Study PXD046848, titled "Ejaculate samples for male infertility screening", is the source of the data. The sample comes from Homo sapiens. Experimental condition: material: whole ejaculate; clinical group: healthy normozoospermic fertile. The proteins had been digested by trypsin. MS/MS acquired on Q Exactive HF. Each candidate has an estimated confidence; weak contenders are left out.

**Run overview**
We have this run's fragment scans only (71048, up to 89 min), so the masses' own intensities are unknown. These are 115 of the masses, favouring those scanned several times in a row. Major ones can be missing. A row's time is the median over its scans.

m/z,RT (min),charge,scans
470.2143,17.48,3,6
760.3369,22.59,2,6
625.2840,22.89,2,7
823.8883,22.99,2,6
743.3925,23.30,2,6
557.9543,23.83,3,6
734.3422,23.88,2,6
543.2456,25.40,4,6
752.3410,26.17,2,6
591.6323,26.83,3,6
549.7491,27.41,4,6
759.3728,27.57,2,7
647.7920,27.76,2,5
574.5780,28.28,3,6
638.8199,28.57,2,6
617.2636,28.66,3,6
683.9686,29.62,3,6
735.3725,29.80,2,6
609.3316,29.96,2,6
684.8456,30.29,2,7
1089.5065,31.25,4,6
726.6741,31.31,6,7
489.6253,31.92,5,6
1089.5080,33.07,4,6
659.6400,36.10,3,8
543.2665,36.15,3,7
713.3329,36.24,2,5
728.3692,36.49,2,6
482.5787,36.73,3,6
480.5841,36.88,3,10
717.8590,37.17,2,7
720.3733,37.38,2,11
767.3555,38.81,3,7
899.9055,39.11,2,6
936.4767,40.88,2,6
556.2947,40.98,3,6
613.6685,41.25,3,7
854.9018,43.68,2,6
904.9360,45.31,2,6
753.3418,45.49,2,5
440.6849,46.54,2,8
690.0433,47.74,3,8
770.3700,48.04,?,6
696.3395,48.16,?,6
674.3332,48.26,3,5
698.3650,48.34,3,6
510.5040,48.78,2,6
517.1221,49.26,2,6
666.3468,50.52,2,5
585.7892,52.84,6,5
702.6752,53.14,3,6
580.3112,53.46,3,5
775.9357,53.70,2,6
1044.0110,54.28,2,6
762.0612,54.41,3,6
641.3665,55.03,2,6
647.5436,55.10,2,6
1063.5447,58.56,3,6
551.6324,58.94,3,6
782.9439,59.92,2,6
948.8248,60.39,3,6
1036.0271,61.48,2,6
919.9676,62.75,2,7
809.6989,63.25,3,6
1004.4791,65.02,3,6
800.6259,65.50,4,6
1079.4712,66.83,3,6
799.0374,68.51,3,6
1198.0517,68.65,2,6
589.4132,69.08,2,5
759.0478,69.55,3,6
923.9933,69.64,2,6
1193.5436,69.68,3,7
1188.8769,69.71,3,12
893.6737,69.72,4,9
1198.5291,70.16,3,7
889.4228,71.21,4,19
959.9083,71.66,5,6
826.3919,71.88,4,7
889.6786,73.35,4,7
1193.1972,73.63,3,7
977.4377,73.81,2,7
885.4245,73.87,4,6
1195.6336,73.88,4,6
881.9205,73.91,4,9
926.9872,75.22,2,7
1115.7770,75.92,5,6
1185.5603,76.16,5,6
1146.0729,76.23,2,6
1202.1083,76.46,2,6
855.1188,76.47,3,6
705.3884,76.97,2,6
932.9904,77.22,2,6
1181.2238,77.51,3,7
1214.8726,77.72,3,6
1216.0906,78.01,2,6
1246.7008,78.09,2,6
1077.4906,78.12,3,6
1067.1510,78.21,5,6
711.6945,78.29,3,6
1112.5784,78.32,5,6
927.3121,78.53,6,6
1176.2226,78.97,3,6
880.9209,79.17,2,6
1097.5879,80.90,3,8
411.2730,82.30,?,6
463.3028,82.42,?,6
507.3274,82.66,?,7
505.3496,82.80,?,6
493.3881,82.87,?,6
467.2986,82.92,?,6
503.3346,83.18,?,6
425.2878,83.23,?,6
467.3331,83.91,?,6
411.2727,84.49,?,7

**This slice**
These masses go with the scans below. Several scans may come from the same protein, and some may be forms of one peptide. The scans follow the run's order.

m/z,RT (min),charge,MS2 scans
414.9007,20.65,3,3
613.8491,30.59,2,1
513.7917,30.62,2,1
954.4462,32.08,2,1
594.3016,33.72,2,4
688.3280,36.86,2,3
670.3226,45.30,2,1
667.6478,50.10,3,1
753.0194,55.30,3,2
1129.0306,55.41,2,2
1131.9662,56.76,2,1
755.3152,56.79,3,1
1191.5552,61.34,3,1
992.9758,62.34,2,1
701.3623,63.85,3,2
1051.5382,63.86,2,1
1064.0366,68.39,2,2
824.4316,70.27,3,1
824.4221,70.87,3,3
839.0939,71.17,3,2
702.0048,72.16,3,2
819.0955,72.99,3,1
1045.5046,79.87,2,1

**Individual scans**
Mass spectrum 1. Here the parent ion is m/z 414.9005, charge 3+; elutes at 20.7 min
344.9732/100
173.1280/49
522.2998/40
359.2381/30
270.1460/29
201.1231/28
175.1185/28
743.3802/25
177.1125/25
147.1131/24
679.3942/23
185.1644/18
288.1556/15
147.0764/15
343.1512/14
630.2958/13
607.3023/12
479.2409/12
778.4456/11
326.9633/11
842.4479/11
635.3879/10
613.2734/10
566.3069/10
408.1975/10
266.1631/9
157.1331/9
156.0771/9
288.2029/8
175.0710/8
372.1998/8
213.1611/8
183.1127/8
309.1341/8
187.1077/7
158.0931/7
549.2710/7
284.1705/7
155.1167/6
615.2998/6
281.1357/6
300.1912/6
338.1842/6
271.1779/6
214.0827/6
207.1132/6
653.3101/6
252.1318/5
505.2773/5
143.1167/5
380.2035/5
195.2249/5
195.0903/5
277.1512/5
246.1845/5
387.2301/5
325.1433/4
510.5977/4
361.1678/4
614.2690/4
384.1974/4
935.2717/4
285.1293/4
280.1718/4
Best match: LSSLVIQM[Oxidation]AHK
Estimated confidence: 99%
Interpreted peaks: 147.1131 [y1+], 173.1280 [a2+], 183.1127 [b2-H2O+], 201.1231 [b2+], 270.1460 [b3-H2O+], 284.1705 [y2+], 288.1556 [b3+], 300.1912 [internal SLV], 338.1842 [y3-NH3+], 372.1998 [y6++], 566.3069 [y5-CH4SO+], 613.2734 [y5-NH3+], 630.2958 [y5+], 743.3802 [y6+], 842.4479 [y7+]

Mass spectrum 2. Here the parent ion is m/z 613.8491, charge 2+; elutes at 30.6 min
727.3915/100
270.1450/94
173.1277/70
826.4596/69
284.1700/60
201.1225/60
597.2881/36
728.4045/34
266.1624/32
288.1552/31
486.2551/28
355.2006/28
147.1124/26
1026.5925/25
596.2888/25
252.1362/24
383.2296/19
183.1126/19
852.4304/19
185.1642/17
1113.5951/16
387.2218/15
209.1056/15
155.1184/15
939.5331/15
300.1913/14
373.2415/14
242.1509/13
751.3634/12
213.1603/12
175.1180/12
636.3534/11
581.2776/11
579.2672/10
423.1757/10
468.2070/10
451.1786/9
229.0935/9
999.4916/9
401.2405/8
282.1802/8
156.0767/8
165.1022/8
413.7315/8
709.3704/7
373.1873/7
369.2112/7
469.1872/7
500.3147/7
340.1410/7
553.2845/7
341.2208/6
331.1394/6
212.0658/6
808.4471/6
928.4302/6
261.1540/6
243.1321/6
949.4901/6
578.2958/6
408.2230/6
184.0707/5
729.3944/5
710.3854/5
Compared with scan 1, this peptide measures about 16.00 Da lighter. The peaks in common include that scan's b2+, b3+, y1+ and y2+. Moved by the same mass: scan 1's y6+ to 727.3915, y7+ to 826.4596.
Best match: LSSLVIQMAHK
Estimated confidence: 99%
Interpreted peaks: 147.1124 [y1+], 173.1277 [a2+], 183.1126 [b2-H2O+], 185.1642 [internal LV-CO], 201.1225 [b2+], 213.1603 [internal LV], 242.1509 [internal IQ], 266.1624 [y2-H2O+], 270.1450 [b3-H2O+], 282.1802 [internal SLV-H2O], 284.1700 [y2+], 288.1552 [b3+], 300.1913 [internal SLV], 340.1410 [internal MAH], 341.2208 [internal VIQ], 373.1873 [internal IQM], 373.2415 [a4+], 383.2296 [b4-H2O+], 387.2218 [internal SSLV], 401.2405 [b4+], 413.7315 [y7++], 486.2551 [y4+], 500.3147 [b5+], 597.2881 [y5-NH3+], 727.3915 [y6+], 826.4596 [y7+], 939.5331 [y8+], 1026.5925 [y9+], 1113.5951 [y10+]

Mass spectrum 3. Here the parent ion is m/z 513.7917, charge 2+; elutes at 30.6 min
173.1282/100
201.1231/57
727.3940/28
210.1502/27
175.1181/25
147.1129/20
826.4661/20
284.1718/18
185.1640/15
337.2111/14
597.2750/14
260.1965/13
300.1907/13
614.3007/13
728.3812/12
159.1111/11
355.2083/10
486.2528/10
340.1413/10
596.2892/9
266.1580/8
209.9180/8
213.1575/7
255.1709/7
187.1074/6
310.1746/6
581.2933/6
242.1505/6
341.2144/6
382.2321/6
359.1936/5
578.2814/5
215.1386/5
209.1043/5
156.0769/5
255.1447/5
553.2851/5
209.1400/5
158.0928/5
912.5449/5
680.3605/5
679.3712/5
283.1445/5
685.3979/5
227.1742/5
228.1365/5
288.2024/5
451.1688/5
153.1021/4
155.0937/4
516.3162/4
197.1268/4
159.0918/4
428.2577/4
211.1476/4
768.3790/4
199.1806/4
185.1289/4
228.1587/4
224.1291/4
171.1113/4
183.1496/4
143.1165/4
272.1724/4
Relative to scan 2, the neutral mass is about 200.11 Da lighter. Recurring here: scan 2's y1+, y2+, y4+, y6+ and y7+. Moved by the same mass: that scan's b4+ to 201.1231 (b2+ here).
Best match: SLVIQMAHK
Estimated confidence: 99%
Interpreted peaks: 147.1129 [y1+], 173.1282 [a2+], 201.1231 [b2+], 209.1043 [internal AH], 242.1505 [internal IQ], 284.1718 [y2+], 300.1907 [b3+], 340.1413 [internal MAH], 355.2083 [y3+], 486.2528 [y4+], 597.2750 [y5-NH3+], 614.3007 [y5+], 727.3940 [y6+], 826.4661 [y7+]

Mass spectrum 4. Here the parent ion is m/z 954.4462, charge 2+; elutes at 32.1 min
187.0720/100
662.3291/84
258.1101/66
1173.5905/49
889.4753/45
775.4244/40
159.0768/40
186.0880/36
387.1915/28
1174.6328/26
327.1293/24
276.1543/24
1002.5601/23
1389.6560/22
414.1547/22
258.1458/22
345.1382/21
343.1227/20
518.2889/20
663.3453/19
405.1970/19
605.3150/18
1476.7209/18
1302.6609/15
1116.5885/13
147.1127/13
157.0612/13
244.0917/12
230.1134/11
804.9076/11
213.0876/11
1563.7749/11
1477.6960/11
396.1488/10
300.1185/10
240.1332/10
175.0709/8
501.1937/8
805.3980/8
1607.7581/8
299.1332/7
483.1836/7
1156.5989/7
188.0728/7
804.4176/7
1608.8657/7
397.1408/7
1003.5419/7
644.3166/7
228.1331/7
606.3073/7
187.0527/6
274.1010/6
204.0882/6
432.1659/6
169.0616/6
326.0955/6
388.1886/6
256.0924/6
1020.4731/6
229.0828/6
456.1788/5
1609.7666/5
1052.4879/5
Best match: DAASSSSEGNLNLGSLEEK
Estimated confidence: 99%
Interpreted peaks: 147.1127 [y1+], 157.0612 [internal SS-H2O], 159.0768 [a2+], 169.0616 [b2-H2O+], 175.0709 [internal SS], 187.0720 [b2+], 228.1331 [internal NL], 230.1134 [a3+], 258.1101 [b3+], 258.1458 [y2-H2O+], 276.1543 [y2+], 327.1293 [b4-H2O+], 345.1382 [b4+], 387.1915 [y3-H2O+], 405.1970 [y3+], 414.1547 [b5-H2O+], 432.1659 [b5+], 501.1937 [b6-H2O+], 518.2889 [y4+], 605.3150 [y5+], 644.3166 [y6-H2O+], 662.3291 [y6+], 775.4244 [y7+], 889.4753 [y8+], 1002.5601 [y9+], 1116.5885 [y10+], 1156.5989 [y11-NH3+], 1173.5905 [y11+], 1302.6609 [y12+], 1476.7209 [y14+], 1563.7749 [y15+]

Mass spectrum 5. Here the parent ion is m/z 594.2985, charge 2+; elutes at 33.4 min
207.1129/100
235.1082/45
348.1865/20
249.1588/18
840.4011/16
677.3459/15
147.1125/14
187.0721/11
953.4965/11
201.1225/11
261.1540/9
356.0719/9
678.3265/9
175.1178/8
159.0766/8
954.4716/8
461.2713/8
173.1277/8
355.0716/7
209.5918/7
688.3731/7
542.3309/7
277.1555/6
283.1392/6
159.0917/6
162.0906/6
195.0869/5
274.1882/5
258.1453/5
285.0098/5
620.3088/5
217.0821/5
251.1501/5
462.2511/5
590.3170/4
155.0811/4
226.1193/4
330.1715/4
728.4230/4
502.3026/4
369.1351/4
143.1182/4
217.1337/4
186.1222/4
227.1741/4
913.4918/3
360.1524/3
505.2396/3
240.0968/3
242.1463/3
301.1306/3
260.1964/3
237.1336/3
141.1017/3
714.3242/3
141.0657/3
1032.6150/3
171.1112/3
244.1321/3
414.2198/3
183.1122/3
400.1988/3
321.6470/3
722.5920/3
Best match: SFLYSELSNK
Estimated confidence: 99%
Interpreted peaks: 147.1125 [y1+], 173.1277 [internal LS-CO], 183.1122 [internal LS-H2O], 201.1225 [internal LS], 207.1129 [a2+], 217.0821 [internal SE], 235.1082 [b2+], 244.1321 [y2-NH3+], 249.1588 [internal LY-CO], 261.1540 [y2+], 277.1555 [internal LY], 330.1715 [y3-H2O+], 348.1865 [b3+], 461.2713 [y4+], 590.3170 [y5+], 677.3459 [y6+], 840.4011 [b7+], 953.4965 [y8+]

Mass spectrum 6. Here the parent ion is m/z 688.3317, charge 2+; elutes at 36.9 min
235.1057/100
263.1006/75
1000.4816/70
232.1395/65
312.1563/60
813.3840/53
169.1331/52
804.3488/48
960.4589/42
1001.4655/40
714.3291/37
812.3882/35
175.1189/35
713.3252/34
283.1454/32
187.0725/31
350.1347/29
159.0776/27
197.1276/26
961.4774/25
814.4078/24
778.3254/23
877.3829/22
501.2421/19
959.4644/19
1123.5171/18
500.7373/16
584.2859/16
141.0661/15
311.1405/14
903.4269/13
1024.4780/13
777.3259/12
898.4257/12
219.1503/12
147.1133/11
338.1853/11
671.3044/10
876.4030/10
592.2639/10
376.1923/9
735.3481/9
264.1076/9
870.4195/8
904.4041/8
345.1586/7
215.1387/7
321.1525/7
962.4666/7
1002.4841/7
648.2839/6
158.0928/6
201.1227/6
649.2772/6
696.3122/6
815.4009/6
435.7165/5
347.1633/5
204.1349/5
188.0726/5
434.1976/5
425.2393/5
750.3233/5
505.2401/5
Best match: DFLPVDPSASN[Deamidated]GR
Estimated confidence: 99%
Interpreted peaks: 158.0928 [y1-NH3+], 175.1189 [y1+], 232.1395 [y2+], 235.1057 [a2+], 263.1006 [b2+], 312.1563 [internal PVD], 345.1586 [y7++], 347.1633 [y3+], 376.1923 [b3+], 425.2393 [internal LPVD], 434.1976 [y4+], 500.7373 [y10++], 501.2421 [y10++ 13C], 505.2401 [y5+], 592.2639 [y6+], 671.3044 [y7-H2O+], 804.3488 [y8+], 903.4269 [y9+], 1000.4816 [y10+]

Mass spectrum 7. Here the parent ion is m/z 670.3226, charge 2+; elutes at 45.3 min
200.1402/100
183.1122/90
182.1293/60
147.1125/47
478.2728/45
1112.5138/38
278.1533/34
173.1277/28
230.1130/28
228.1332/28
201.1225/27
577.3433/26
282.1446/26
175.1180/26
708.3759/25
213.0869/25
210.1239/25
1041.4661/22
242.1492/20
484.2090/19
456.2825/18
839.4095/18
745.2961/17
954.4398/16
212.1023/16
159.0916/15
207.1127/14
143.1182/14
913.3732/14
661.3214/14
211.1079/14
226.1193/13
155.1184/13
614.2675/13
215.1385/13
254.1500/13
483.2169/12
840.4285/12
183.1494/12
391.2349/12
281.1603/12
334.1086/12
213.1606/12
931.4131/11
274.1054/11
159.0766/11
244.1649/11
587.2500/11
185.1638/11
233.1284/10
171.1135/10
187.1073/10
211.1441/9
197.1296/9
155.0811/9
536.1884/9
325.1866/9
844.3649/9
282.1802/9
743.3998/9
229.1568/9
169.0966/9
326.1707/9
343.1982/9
Best match: QVASDMMVSLMK
Estimated confidence: 99%
Interpreted peaks: 143.1182 [internal VA-CO], 147.1125 [y1+], 159.0766 [internal AS], 169.0966 [internal VS-H2O], 171.1135 [internal VA], 173.1277 [internal SL-CO], 183.1122 [internal SL-H2O], 187.1073 [internal VS], 200.1402 [a2+], 201.1225 [internal SL], 210.1239 [b2-H2O+], 211.1079 [b2-NH3+], 228.1332 [b2+], 278.1533 [y2+], 281.1603 [b3-H2O+], 282.1446 [b3-NH3+], 334.1086 [internal SDM], 391.2349 [y3+], 478.2728 [y4+], 483.2169 [b5-H2O+], 484.2090 [b5-NH3+], 577.3433 [y5+], 614.2675 [b6-H2O+], 661.3214 [p-H2O++], 708.3759 [y6+], 745.2961 [b7-H2O+], 839.4095 [y7+], 844.3649 [b8-H2O+], 931.4131 [b9-H2O+], 954.4398 [y8+], 1041.4661 [y9+], 1112.5138 [y10+]

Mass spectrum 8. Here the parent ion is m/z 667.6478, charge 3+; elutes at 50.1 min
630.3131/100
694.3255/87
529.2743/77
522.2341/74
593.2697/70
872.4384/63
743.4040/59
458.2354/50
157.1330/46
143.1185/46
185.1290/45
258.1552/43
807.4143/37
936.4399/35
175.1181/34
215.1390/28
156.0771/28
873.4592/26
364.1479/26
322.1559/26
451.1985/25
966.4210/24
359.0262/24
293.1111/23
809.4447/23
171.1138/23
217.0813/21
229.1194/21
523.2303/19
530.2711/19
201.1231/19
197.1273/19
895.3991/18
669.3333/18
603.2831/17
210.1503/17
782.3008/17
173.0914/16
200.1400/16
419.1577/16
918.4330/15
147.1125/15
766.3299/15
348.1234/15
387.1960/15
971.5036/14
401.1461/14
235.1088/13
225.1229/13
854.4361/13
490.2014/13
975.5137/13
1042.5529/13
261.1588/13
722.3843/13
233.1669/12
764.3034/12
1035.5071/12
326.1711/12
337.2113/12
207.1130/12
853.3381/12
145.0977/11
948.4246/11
Best match: IASEMAYEAVELTAAEM[Oxidation]R
Estimated confidence: 99%
Interpreted peaks: 157.1330 [a2+], 175.1181 [y1+], 185.1290 [b2+], 258.1552 [y2-CH4SO+], 322.1559 [y2+], 348.1234 [internal SEM], 364.1479 [internal AYE], 387.1960 [y3-CH4SO+], 419.1577 [internal ASEM], 451.1985 [y3+], 458.2354 [y4-CH4SO+], 522.2341 [y4+], 529.2743 [y5-CH4SO+], 593.2697 [y5+], 603.2831 [b6+], 694.3255 [y6+], 743.4040 [y7-CH4SO+], 766.3299 [b7+], 807.4143 [y7+], 895.3991 [b8+], 918.4330 [y8-H2O+], 936.4399 [y8+], 948.4246 [b9-H2O+], 966.4210 [b9+], 1035.5071 [y9+], 1042.5529 [y10-CH4SO+]

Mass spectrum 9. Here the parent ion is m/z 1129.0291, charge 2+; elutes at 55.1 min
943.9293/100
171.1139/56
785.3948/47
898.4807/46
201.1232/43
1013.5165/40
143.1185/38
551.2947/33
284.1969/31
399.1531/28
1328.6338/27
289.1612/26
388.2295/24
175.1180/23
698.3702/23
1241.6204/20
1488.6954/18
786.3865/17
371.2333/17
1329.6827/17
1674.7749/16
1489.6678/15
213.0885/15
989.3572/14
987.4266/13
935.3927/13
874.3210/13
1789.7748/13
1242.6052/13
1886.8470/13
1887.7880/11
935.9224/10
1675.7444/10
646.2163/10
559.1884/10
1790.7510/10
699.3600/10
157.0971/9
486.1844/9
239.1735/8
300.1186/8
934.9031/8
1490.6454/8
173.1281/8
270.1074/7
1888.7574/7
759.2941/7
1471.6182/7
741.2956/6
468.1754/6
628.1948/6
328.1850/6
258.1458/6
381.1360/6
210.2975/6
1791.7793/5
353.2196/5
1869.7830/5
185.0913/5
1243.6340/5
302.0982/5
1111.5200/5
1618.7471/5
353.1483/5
Best match: AVISPDGEC[Carbamidomethyl]SIDDLSFYVNR
Estimated confidence: 99%
Interpreted peaks: 143.1185 [a2+], 157.0971 [internal SP-CO], 171.1139 [b2+], 173.1281 [internal IS-CO], 175.1180 [y1+], 185.0913 [internal SP], 201.1232 [internal IS], 213.0885 [internal PD], 270.1074 [internal PDG], 284.1969 [b3+], 289.1612 [y2+], 300.1186 [internal SPD], 302.0982 [internal DGE], 353.2196 [b4-H2O+], 371.2333 [b4+], 388.2295 [y3+], 399.1531 [internal PDGE], 551.2947 [y4+], 646.2163 [internal PDGEC[Carbamidomethyl]S], 698.3702 [y5+], 785.3948 [y6+], 898.4807 [y7+], 934.9031 [y16-H2O++], 935.3927 [y16-NH3++], 943.9293 [y16++], 987.4266 [y17++], 1013.5165 [y8+], 1111.5200 [b11-H2O+], 1241.6204 [y10+], 1328.6338 [y11+], 1488.6954 [y12+], 1674.7749 [y14+], 1789.7748 [y15+], 1869.7830 [y16-NH3+], 1886.8470 [y16+]

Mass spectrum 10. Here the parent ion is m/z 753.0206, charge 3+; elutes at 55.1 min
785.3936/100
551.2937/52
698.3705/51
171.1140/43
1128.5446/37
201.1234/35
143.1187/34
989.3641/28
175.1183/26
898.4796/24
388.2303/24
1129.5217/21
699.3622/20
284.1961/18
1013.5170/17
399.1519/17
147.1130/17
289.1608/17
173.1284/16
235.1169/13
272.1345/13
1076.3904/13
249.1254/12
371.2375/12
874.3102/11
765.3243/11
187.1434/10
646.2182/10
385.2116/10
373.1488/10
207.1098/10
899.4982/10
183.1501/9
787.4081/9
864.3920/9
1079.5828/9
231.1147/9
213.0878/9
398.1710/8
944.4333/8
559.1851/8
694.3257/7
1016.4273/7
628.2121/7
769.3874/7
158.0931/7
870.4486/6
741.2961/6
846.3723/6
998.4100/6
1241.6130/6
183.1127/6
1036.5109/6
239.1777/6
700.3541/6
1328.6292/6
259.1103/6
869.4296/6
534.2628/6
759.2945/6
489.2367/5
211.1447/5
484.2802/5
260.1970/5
Same neutral mass as scan 9, at another charge and at about the same time. Shared peaks include that scan's y3+, y4+, y5+, y6+, y7+, y8+, y10+ and y11+.
Best match: AVISPDGEC[Carbamidomethyl]SIDDLSFYVNR
Estimated confidence: 99%
Interpreted peaks: 143.1187 [a2+], 158.0931 [y1-NH3+], 171.1140 [b2+], 173.1284 [internal IS-CO], 175.1183 [y1+], 183.1127 [internal IS-H2O], 201.1234 [internal IS], 213.0878 [internal PD], 272.1345 [y2-NH3+], 284.1961 [b3+], 289.1608 [y2+], 388.2303 [y3+], 398.1710 [internal SFY], 399.1519 [internal PDGE], 534.2628 [y4-NH3+], 551.2937 [y4+], 559.1851 [internal PDGEC[Carbamidomethyl]], 646.2182 [internal PDGEC[Carbamidomethyl]S], 698.3705 [y5+], 769.3874 [b8+], 785.3936 [y6+], 898.4796 [y7+], 998.4100 [b10-H2O+], 1013.5170 [y8+], 1016.4273 [b10+], 1128.5446 [y9+], 1129.5217 [b11+], 1241.6130 [y10+], 1328.6292 [y11+]

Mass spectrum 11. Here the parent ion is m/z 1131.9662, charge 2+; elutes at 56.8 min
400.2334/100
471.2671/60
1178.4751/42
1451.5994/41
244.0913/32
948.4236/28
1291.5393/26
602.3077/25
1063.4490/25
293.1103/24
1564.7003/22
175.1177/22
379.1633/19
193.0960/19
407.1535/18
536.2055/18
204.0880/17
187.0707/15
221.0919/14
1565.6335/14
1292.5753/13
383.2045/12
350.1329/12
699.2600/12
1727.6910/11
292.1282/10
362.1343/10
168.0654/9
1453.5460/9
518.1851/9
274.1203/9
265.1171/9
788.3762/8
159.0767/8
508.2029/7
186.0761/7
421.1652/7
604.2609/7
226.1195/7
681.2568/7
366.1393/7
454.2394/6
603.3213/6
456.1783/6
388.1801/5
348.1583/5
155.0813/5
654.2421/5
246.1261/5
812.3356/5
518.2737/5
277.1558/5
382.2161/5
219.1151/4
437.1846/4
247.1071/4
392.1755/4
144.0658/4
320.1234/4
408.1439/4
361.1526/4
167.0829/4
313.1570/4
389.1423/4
Best match: DAGYEYLC[Carbamidomethyl]IDDC[Carbamidomethyl]WMAPQR
Estimated confidence: 99%
Interpreted peaks: 159.0767 [a2+], 175.1177 [y1+], 187.0707 [b2+], 193.0960 [internal GY-CO], 221.0919 [internal GY], 226.1195 [internal PQ], 244.0913 [b3+], 246.1261 [internal LC[Carbamidomethyl]-CO], 274.1203 [internal LC[Carbamidomethyl]], 277.1558 [internal YL], 292.1282 [internal AGY], 350.1329 [internal GYE], 379.1633 [a4+], 383.2045 [y3-NH3+], 389.1423 [b4-H2O+], 400.2334 [y3+], 407.1535 [b4+], 437.1846 [internal YLC[Carbamidomethyl]], 454.2394 [y4-NH3+], 456.1783 [internal YEY], 471.2671 [y4+], 508.2029 [a5+], 518.1851 [b5-H2O+], 536.2055 [b5+], 602.3077 [y5+], 681.2568 [b6-H2O+], 699.2600 [b6+], 788.3762 [y6+], 812.3356 [b7+], 948.4236 [y7+], 1063.4490 [y8+], 1178.4751 [y9+], 1291.5393 [y10+], 1451.5994 [y11+], 1564.7003 [y12+]

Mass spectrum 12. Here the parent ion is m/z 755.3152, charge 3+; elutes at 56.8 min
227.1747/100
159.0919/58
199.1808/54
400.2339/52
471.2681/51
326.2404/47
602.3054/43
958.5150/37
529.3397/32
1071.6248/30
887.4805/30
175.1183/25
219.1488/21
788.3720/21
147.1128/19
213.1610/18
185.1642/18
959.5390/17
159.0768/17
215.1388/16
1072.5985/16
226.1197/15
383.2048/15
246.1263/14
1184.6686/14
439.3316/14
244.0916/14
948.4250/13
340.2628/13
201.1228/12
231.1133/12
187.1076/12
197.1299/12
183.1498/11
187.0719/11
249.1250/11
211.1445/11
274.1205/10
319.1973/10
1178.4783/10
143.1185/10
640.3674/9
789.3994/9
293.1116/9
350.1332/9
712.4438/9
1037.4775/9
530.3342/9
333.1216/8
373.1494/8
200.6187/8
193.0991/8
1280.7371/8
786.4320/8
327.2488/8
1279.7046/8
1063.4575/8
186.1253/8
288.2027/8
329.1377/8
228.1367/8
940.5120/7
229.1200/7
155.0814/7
Best match: DAGYEYLC[Carbamidomethyl]IDDC[Carbamidomethyl]WMAPQR as its M+1 isotope
Estimated confidence: 99%
Interpreted peaks: 159.0768 [a2+], 159.0919 [imm. W], 175.1183 [y1+], 187.0719 [b2+], 200.6187 [y3++], 244.0916 [b3+], 350.1332 [internal GYE], 383.2048 [y3-NH3+], 400.2339 [y3+], 471.2681 [y4+], 602.3054 [y5+], 788.3720 [y6+], 948.4250 [y7+], 1063.4575 [y8+], 1178.4783 [y9+]

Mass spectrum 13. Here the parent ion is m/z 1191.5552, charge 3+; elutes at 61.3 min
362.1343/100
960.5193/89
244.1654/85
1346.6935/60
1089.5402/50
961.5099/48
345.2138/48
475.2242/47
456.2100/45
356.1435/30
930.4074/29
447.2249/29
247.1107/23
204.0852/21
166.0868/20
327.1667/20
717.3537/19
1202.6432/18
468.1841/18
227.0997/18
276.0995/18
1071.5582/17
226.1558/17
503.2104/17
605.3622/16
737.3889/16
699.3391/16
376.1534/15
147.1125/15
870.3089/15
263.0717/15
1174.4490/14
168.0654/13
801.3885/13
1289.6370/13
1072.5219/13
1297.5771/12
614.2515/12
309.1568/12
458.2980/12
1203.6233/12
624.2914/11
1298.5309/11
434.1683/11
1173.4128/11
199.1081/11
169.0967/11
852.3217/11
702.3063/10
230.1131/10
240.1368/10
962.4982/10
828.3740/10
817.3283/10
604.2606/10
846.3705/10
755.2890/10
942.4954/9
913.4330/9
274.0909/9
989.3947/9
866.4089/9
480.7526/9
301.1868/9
Best match: none found

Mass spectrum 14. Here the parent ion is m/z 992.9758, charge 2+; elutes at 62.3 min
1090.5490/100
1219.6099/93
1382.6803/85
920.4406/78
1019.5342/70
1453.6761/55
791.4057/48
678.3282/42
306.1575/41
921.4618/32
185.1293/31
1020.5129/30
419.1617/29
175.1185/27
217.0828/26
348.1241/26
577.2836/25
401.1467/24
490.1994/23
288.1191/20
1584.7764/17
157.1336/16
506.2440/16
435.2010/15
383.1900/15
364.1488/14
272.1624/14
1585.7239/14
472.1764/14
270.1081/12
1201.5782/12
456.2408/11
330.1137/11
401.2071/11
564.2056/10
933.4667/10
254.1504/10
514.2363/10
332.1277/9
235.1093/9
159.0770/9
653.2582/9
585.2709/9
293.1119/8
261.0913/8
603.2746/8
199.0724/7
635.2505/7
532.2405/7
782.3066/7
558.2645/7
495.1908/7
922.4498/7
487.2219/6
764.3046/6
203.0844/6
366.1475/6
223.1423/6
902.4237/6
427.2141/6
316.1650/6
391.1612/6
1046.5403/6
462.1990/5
Relative to scan 8, the neutral mass is about 15.98 Da lighter. The peaks in common include scan 8's b2+, b6+ and y1+. Moved by the same mass: scan 8's y4+ to 506.2440, y5+ to 577.2836, y6+ to 678.3282, y8+ to 920.4406, y9+ to 1019.5342.
Best match: IASEMAYEAVELTAAEMR
Estimated confidence: 99%
Interpreted peaks: 157.1336 [a2+], 159.0770 [internal AS], 175.1185 [y1+], 185.1293 [b2+], 199.0724 [internal SE-H2O], 203.0844 [internal MA], 217.0828 [internal SE], 235.1093 [internal AY], 254.1504 [b3-H2O+], 261.0913 [internal EM], 270.1081 [internal ASE-H2O], 272.1624 [b3+], 288.1191 [internal ASE], 293.1119 [internal YE], 306.1575 [y2+], 330.1137 [internal SEM-H2O], 332.1277 [internal EMA], 348.1241 [internal SEM], 364.1488 [internal AYE], 366.1475 [internal MAY], 383.1900 [b4-H2O+], 401.2071 [b4+], 419.1617 [internal ASEM], 435.2010 [y3+], 495.1908 [internal EMAY], 506.2440 [y4+], 514.2363 [b5-H2O+], 532.2405 [b5+], 577.2836 [y5+], 585.2709 [b6-H2O+], 603.2746 [b6+], 678.3282 [y6+], 791.4057 [y7+], 902.4237 [y8-H2O+], 920.4406 [y8+], 1019.5342 [y9+], 1090.5490 [y10+], 1201.5782 [y11-H2O+], 1219.6099 [y11+], 1382.6803 [y12+], 1453.6761 [y13+]

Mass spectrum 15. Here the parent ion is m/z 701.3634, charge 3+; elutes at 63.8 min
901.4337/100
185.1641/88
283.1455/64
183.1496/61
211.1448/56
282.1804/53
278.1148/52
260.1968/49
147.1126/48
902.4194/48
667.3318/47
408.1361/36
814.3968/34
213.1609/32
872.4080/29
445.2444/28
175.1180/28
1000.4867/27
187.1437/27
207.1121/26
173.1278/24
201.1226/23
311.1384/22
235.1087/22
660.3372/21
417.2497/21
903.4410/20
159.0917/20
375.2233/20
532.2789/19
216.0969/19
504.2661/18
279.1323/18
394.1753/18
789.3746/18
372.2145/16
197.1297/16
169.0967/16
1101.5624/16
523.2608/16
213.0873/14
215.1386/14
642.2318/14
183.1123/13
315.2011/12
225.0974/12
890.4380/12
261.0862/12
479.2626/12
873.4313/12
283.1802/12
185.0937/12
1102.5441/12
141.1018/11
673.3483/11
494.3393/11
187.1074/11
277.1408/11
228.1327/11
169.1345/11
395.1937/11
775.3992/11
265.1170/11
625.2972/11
Best match: VLPLAYSQETVSFYEDLK
Estimated confidence: 99%
Interpreted peaks: 147.1126 [y1+], 185.1641 [a2+], 213.1609 [b2+], 260.1968 [y2+], 282.1804 [internal PLA], 375.2233 [y3+], 445.2444 [internal PLAY], 494.3393 [b5+], 504.2661 [y4+], 532.2789 [internal PLAYS], 660.3372 [internal PLAYSQ], 667.3318 [y5+], 814.3968 [y6+], 901.4337 [y7+], 1000.4867 [y8+], 1101.5624 [y9+]

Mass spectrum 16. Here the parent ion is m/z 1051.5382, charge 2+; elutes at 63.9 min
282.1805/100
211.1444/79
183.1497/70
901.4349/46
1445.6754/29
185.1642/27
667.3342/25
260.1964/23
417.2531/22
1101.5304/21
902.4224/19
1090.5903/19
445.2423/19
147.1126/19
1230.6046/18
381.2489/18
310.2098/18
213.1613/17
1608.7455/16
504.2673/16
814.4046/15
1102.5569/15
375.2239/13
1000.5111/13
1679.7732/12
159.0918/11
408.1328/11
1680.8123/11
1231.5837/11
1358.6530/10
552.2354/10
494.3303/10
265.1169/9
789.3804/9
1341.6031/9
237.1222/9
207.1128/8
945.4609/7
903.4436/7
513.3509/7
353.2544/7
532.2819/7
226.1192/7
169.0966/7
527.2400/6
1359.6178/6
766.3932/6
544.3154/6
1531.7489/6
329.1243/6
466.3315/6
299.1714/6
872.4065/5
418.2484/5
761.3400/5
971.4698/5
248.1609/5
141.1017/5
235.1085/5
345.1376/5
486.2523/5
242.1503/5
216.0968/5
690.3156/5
The same neutral mass as scan 15, in a different charge state and at about the same time. Shared peaks include scan 15's b5+, y1+, y2+, y3+, y4+, y5+, y6+ and y7+.
Best match: VLPLAYSQETVSFYEDLK
Estimated confidence: 99%
Interpreted peaks: 147.1126 [y1+], 185.1642 [a2+], 213.1613 [b2+], 260.1964 [y2+], 282.1805 [internal PLA], 310.2098 [b3+], 345.1376 [internal SQE], 375.2239 [y3+], 445.2423 [internal PLAY], 486.2523 [y4-H2O+], 494.3303 [b5+], 504.2673 [y4+], 667.3342 [y5+], 814.4046 [y6+], 901.4349 [y7+], 945.4609 [y16++], 1000.5111 [y8+], 1101.5304 [y9+], 1102.5569 [b10+], 1230.6046 [y10+], 1341.6031 [y11-NH3+], 1358.6530 [y11+], 1445.6754 [y12+], 1608.7455 [y13+], 1679.7732 [y14+]

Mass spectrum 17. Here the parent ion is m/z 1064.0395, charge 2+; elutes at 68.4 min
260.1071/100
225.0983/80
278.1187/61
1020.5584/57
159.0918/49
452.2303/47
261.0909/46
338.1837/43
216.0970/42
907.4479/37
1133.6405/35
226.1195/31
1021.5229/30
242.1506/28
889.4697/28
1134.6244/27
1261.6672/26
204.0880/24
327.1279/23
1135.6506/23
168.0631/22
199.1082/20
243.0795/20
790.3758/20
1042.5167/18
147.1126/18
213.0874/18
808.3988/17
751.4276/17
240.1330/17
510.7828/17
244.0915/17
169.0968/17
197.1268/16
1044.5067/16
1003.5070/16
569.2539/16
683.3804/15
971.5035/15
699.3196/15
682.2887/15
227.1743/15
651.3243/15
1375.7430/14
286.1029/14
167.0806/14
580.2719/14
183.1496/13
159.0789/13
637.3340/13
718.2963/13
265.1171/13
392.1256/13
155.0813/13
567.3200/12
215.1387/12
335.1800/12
Best match: SHINPTGTVLLQLENTMQM
Estimated confidence: 99%
Interpreted peaks: 225.0983 [b2+], 260.1071 [y2-H2O+], 261.0909 [y2-NH3+], 278.1187 [y2+], 338.1837 [b3+], 392.1256 [y3-NH3+], 452.2303 [b4+], 510.7828 [b10++], 567.3200 [b11++], 790.3758 [b8-H2O+], 808.3988 [b8+], 889.4697 [b9-H2O+], 907.4479 [b9+], 1003.5070 [b10-NH3+], 1020.5584 [b10+], 1133.6405 [b11+], 1261.6672 [b12+]

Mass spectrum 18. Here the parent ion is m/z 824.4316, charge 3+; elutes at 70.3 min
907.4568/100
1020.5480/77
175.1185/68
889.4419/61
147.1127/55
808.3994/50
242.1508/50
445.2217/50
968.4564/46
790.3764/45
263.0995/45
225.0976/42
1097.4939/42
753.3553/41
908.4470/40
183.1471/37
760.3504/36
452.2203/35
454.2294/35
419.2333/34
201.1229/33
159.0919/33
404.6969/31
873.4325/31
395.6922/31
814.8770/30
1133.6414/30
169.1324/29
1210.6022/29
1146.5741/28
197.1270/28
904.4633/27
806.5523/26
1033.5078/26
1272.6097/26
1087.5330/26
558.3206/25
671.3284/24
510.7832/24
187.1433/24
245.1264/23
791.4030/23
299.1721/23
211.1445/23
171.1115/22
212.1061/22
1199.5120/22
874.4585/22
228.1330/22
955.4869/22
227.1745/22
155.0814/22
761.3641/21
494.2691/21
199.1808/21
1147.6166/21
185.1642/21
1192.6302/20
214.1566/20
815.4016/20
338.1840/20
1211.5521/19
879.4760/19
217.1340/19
Relative to scan 17, this peptide measures about 344.21 Da heavier. Shared peaks include scan 17's b2+, b3+, b4+, b8+, b9+, b10+, b10++ and b11+.
Best match: SHINPTGTVLLQLENTMQM[Oxidation]SLK
Estimated confidence: 85%
Alternative assignments: SHINPTGTVLLQLENTM[Oxidation]QMSLK (confidence 5%)
Interpreted peaks for the first candidate: 147.1127 [y1+], 199.1808 [internal LL-CO], 201.1229 [internal TV], 214.1566 [internal LQ-CO], 225.0976 [b2+], 227.1745 [internal LL], 228.1330 [internal IN], 242.1508 [internal LQ], 338.1840 [b3+], 395.6922 [b8-H2O++], 404.6969 [b8++], 445.2217 [b9-H2O++], 452.2203 [b4+], 454.2294 [b9++], 494.2691 [y4+], 510.7832 [b10++], 558.3206 [b11-H2O++], 753.3553 [y6+], 790.3764 [b8-H2O+], 808.3994 [b8+], 874.4585 [y15-NH3++], 889.4419 [b9-H2O+], 907.4568 [b9+], 968.4564 [y8+], 1020.5480 [b10+], 1097.4939 [y9+], 1133.6414 [b11+], 1192.6302 [y21++], 1210.6022 [y10+]

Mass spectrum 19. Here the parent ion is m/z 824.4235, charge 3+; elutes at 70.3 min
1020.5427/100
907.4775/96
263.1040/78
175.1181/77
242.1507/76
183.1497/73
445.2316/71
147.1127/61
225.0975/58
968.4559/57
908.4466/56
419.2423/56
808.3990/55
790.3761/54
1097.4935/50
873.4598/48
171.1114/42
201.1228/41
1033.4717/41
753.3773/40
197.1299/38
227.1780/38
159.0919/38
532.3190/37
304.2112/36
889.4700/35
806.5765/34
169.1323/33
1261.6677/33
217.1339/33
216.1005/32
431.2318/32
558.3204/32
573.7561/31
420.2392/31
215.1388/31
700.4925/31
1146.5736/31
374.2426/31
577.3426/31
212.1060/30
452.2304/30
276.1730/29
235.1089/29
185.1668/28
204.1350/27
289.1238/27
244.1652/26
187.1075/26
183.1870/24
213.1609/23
Same precursor as scan 18 and at about the same time. Recurring here: that scan's b2+, b4+, b8+, b9+, b10+, y1+, y8+ and y9+.
Best match: SHINPTGTVLLQLENTMQM[Oxidation]SLK
Estimated confidence: 55%
Alternative assignments: SHINPTGTVLLQLENTM[Oxidation]QMSLK (confidence 30%)
Interpreted peaks for the first candidate: 147.1127 [y1+], 225.0975 [b2+], 445.2316 [b9-H2O++], 452.2304 [b4+], 558.3204 [b11-H2O++], 753.3773 [y6+], 790.3761 [b8-H2O+], 808.3990 [b8+], 889.4700 [b9-H2O+], 907.4775 [b9+], 968.4559 [y8+], 1020.5427 [b10+], 1097.4935 [y9+], 1261.6677 [b12+]

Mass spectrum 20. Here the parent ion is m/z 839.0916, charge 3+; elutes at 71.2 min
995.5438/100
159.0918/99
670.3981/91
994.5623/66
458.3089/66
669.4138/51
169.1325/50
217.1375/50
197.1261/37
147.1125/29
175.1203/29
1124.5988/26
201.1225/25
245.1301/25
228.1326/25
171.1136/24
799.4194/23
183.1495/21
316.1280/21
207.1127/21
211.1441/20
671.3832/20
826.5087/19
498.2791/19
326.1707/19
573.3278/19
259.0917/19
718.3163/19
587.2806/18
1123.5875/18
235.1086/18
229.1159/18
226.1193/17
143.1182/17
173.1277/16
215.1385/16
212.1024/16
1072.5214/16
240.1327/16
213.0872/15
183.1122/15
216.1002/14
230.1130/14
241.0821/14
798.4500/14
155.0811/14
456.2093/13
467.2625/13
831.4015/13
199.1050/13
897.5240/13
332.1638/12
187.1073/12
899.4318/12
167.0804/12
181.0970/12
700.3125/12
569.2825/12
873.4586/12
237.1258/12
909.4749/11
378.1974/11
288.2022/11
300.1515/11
Best match: MLSATTMIVQWEEPVEPN[Deamidated]GLIR
Estimated confidence: 85%
Interpreted peaks: 143.1182 [internal GL-CO], 159.0918 [imm. W], 169.1325 [internal PV-CO], 171.1136 [internal GL], 173.1277 [internal LS-CO], 175.1203 [y1+], 183.1122 [internal LS-H2O], 197.1261 [internal PV], 201.1225 [internal LS], 213.0872 [internal PN[Deamidated]], 217.1375 [a2+], 228.1326 [internal VQ], 229.1159 [internal VE], 241.0821 [internal EE-H2O], 245.1301 [b2+], 259.0917 [internal EE], 288.2022 [y2+], 316.1280 [internal WE], 326.1707 [internal EPV], 332.1638 [b3+], 458.3089 [y4+], 498.2791 [y9++], 573.3278 [y5+], 587.2806 [b6-H2O+], 670.3981 [y6+], 718.3163 [b7-H2O+], 799.4194 [y7+], 831.4015 [b8-H2O+], 995.5438 [y9+], 1124.5988 [y10+]

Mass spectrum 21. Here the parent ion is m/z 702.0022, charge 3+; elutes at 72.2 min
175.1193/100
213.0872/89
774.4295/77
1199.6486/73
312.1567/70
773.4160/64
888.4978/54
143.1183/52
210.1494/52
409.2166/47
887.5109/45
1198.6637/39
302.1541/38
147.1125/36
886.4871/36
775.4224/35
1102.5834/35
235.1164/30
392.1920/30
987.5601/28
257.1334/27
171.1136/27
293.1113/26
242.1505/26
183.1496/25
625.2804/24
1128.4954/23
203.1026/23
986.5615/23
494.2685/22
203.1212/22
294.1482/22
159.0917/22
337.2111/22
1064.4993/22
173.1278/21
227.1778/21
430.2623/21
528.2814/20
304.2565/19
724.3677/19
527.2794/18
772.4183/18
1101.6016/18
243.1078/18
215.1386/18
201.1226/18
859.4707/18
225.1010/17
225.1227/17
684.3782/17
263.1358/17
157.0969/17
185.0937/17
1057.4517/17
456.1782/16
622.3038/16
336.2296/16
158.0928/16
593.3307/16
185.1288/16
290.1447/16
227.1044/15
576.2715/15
Best match: GLMVYANQVASDMMVSLM[Oxidation]K
Estimated confidence: 90%
Interpreted peaks: 143.1183 [a2+], 147.1125 [y1+], 171.1136 [b2+], 294.1482 [y2+], 302.1541 [b3+], 430.2623 [y4-CH4SO+], 494.2685 [y4+], 593.3307 [y5+], 724.3677 [y6+], 1057.4517 [y9+], 1128.4954 [y10+]

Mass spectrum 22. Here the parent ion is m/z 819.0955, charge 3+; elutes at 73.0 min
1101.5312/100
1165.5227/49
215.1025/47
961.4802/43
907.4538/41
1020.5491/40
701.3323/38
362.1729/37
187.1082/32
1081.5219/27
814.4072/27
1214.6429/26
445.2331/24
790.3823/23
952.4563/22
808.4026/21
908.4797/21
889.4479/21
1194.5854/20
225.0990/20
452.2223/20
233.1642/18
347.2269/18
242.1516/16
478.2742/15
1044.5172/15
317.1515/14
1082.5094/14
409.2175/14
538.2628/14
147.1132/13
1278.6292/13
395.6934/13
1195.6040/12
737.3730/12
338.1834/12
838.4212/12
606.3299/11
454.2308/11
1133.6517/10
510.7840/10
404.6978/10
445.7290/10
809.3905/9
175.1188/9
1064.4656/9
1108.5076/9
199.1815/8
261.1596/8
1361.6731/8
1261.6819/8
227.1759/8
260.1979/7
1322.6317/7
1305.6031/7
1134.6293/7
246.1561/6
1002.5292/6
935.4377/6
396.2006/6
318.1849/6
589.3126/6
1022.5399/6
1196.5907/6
Compared with scan 18, the neutral mass is about 16.01 Da lighter. Shared peaks include scan 18's b8+, b8++, b9+, b9++, b10+, b10++, b11+ and y1+. Moved by the same mass: that scan's y8+ to 952.4563, y10+ to 1194.5854.
Best match: SHINPTGTVLLQLENTMQMSLK
Estimated confidence: 99%
Interpreted peaks: 147.1132 [y1+], 199.1815 [internal LL-CO], 225.0990 [b2+], 227.1759 [internal LL], 242.1516 [internal LQ], 260.1979 [y2+], 317.1515 [b6-NH3++], 338.1834 [b3+], 347.2269 [y3+], 395.6934 [b8-H2O++], 404.6978 [b8++], 445.2331 [b9-H2O++], 445.7290 [b9-NH3++], 452.2223 [b4+], 454.2308 [b9++], 478.2742 [y4+], 510.7840 [b10++], 589.3126 [y5-NH3+], 606.3299 [y5+], 737.3730 [y6+], 790.3823 [b8-H2O+], 808.4026 [b8+], 838.4212 [y7+], 889.4479 [b9-H2O+], 907.4538 [b9+], 935.4377 [y8-NH3+], 952.4563 [y8+], 1002.5292 [y18++], 1020.5491 [b10+], 1064.4656 [y9-NH3+], 1081.5219 [y9+], 1133.6517 [b11+], 1194.5854 [y10+], 1261.6819 [b12+], 1305.6031 [y11-NH3+], 1322.6317 [y11+]

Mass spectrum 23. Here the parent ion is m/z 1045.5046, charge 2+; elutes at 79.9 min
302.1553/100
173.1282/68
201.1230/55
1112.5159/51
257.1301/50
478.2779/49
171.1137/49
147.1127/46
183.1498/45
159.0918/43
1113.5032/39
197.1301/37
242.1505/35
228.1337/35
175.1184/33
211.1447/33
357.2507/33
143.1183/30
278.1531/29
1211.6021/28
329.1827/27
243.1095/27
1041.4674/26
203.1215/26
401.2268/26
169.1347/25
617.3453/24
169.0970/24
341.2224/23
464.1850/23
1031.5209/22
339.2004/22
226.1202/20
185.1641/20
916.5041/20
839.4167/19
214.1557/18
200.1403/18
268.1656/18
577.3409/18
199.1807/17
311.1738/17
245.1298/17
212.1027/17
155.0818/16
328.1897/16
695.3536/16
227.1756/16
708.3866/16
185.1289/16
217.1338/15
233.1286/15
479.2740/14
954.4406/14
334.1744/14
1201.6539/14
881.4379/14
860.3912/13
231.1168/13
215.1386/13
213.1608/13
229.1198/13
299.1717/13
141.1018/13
Best match: GLMVYANQVASDMMVSLMK as its M+2 isotope
Estimated confidence: 90%
Alternative assignments: GLMVYAN[Deamidated]QVASDMMVSLMK as its M+1 isotope (confidence 10%)
Interpreted peaks for the first candidate: 143.1183 [a2+], 147.1127 [y1+], 171.1137 [b2+], 278.1531 [y2+], 299.1717 [internal QVA], 302.1553 [b3+], 401.2268 [b4+], 478.2779 [y4+], 577.3409 [y5+], 708.3866 [y6+], 839.4167 [y7+], 860.3912 [b8-NH3+], 954.4406 [y8+], 1041.4674 [y9+], 1112.5159 [y10+], 1211.6021 [y11+]

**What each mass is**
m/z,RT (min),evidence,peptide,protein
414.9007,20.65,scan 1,LSSLVIQM[Oxidation]AHK,AKAP4
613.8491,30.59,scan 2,LSSLVIQMAHK,AKAP4
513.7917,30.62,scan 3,SLVIQMAHK,AKAP4
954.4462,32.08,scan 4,DAASSSSEGNLNLGSLEEK,AKAP4
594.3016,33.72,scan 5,SFLYSELSNK,AKAP4
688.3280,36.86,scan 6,DFLPVDPSASN[Deamidated]GR,PTPRS
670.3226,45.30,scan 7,QVASDMMVSLMK,AKAP4
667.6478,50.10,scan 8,IASEMAYEAVELTAAEM[Oxidation]R,AKAP4
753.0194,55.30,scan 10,AVISPDGEC[Carbamidomethyl]SIDDLSFYVNR,AKAP4
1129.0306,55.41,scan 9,AVISPDGEC[Carbamidomethyl]SIDDLSFYVNR,AKAP4
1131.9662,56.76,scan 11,DAGYEYLC[Carbamidomethyl]IDDC[Carbamidomethyl]WMAPQR,GLA
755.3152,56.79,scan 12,DAGYEYLC[Carbamidomethyl]IDDC[Carbamidomethyl]WMAPQR as its M+1 isotope,GLA
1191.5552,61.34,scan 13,not assigned,-
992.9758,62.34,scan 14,IASEMAYEAVELTAAEMR,AKAP4
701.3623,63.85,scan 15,VLPLAYSQETVSFYEDLK,MINPP1
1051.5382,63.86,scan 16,VLPLAYSQETVSFYEDLK,MINPP1
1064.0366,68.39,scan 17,SHINPTGTVLLQLENTMQM,GLA
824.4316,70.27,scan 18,SHINPTGTVLLQLENTMQM[Oxidation]SLK (site uncertain),GLA
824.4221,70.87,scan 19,SHINPTGTVLLQLENTMQM[Oxidation]SLK (site uncertain),GLA
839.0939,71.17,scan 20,MLSATTMIVQWEEPVEPN[Deamidated]GLIR,PTPRS
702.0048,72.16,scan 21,GLMVYANQVASDMMVSLM[Oxidation]K,AKAP4
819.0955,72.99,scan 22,SHINPTGTVLLQLENTMQMSLK,GLA
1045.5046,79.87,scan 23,GLMVYANQVASDMMVSLMK as its M+2 isotope,AKAP4

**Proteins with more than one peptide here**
- Scans 1, 2, 3, 4, 5, 7, 8, 9, 10, 14, 21 and 23: 8 peptides of A-kinase anchor protein 4 (AKAP4, Q5JQC9). These scans cover residues 59-77, 204-234, 270-287, 300-309 and 332-350 of its 854 residues.
- Scans 6 and 20: 2 peptides of Receptor-type tyrosine-protein phosphatase S (PTPRS, Q13332). These scans cover residues 171-183 and 437-458 of its 1948 residues.
- Scans 11, 12, 17, 18, 19 and 22: 3 peptides of Alpha-galactosidase A (GLA, P06280). These scans cover residues 83-100 and 405-426 of its 429 residues.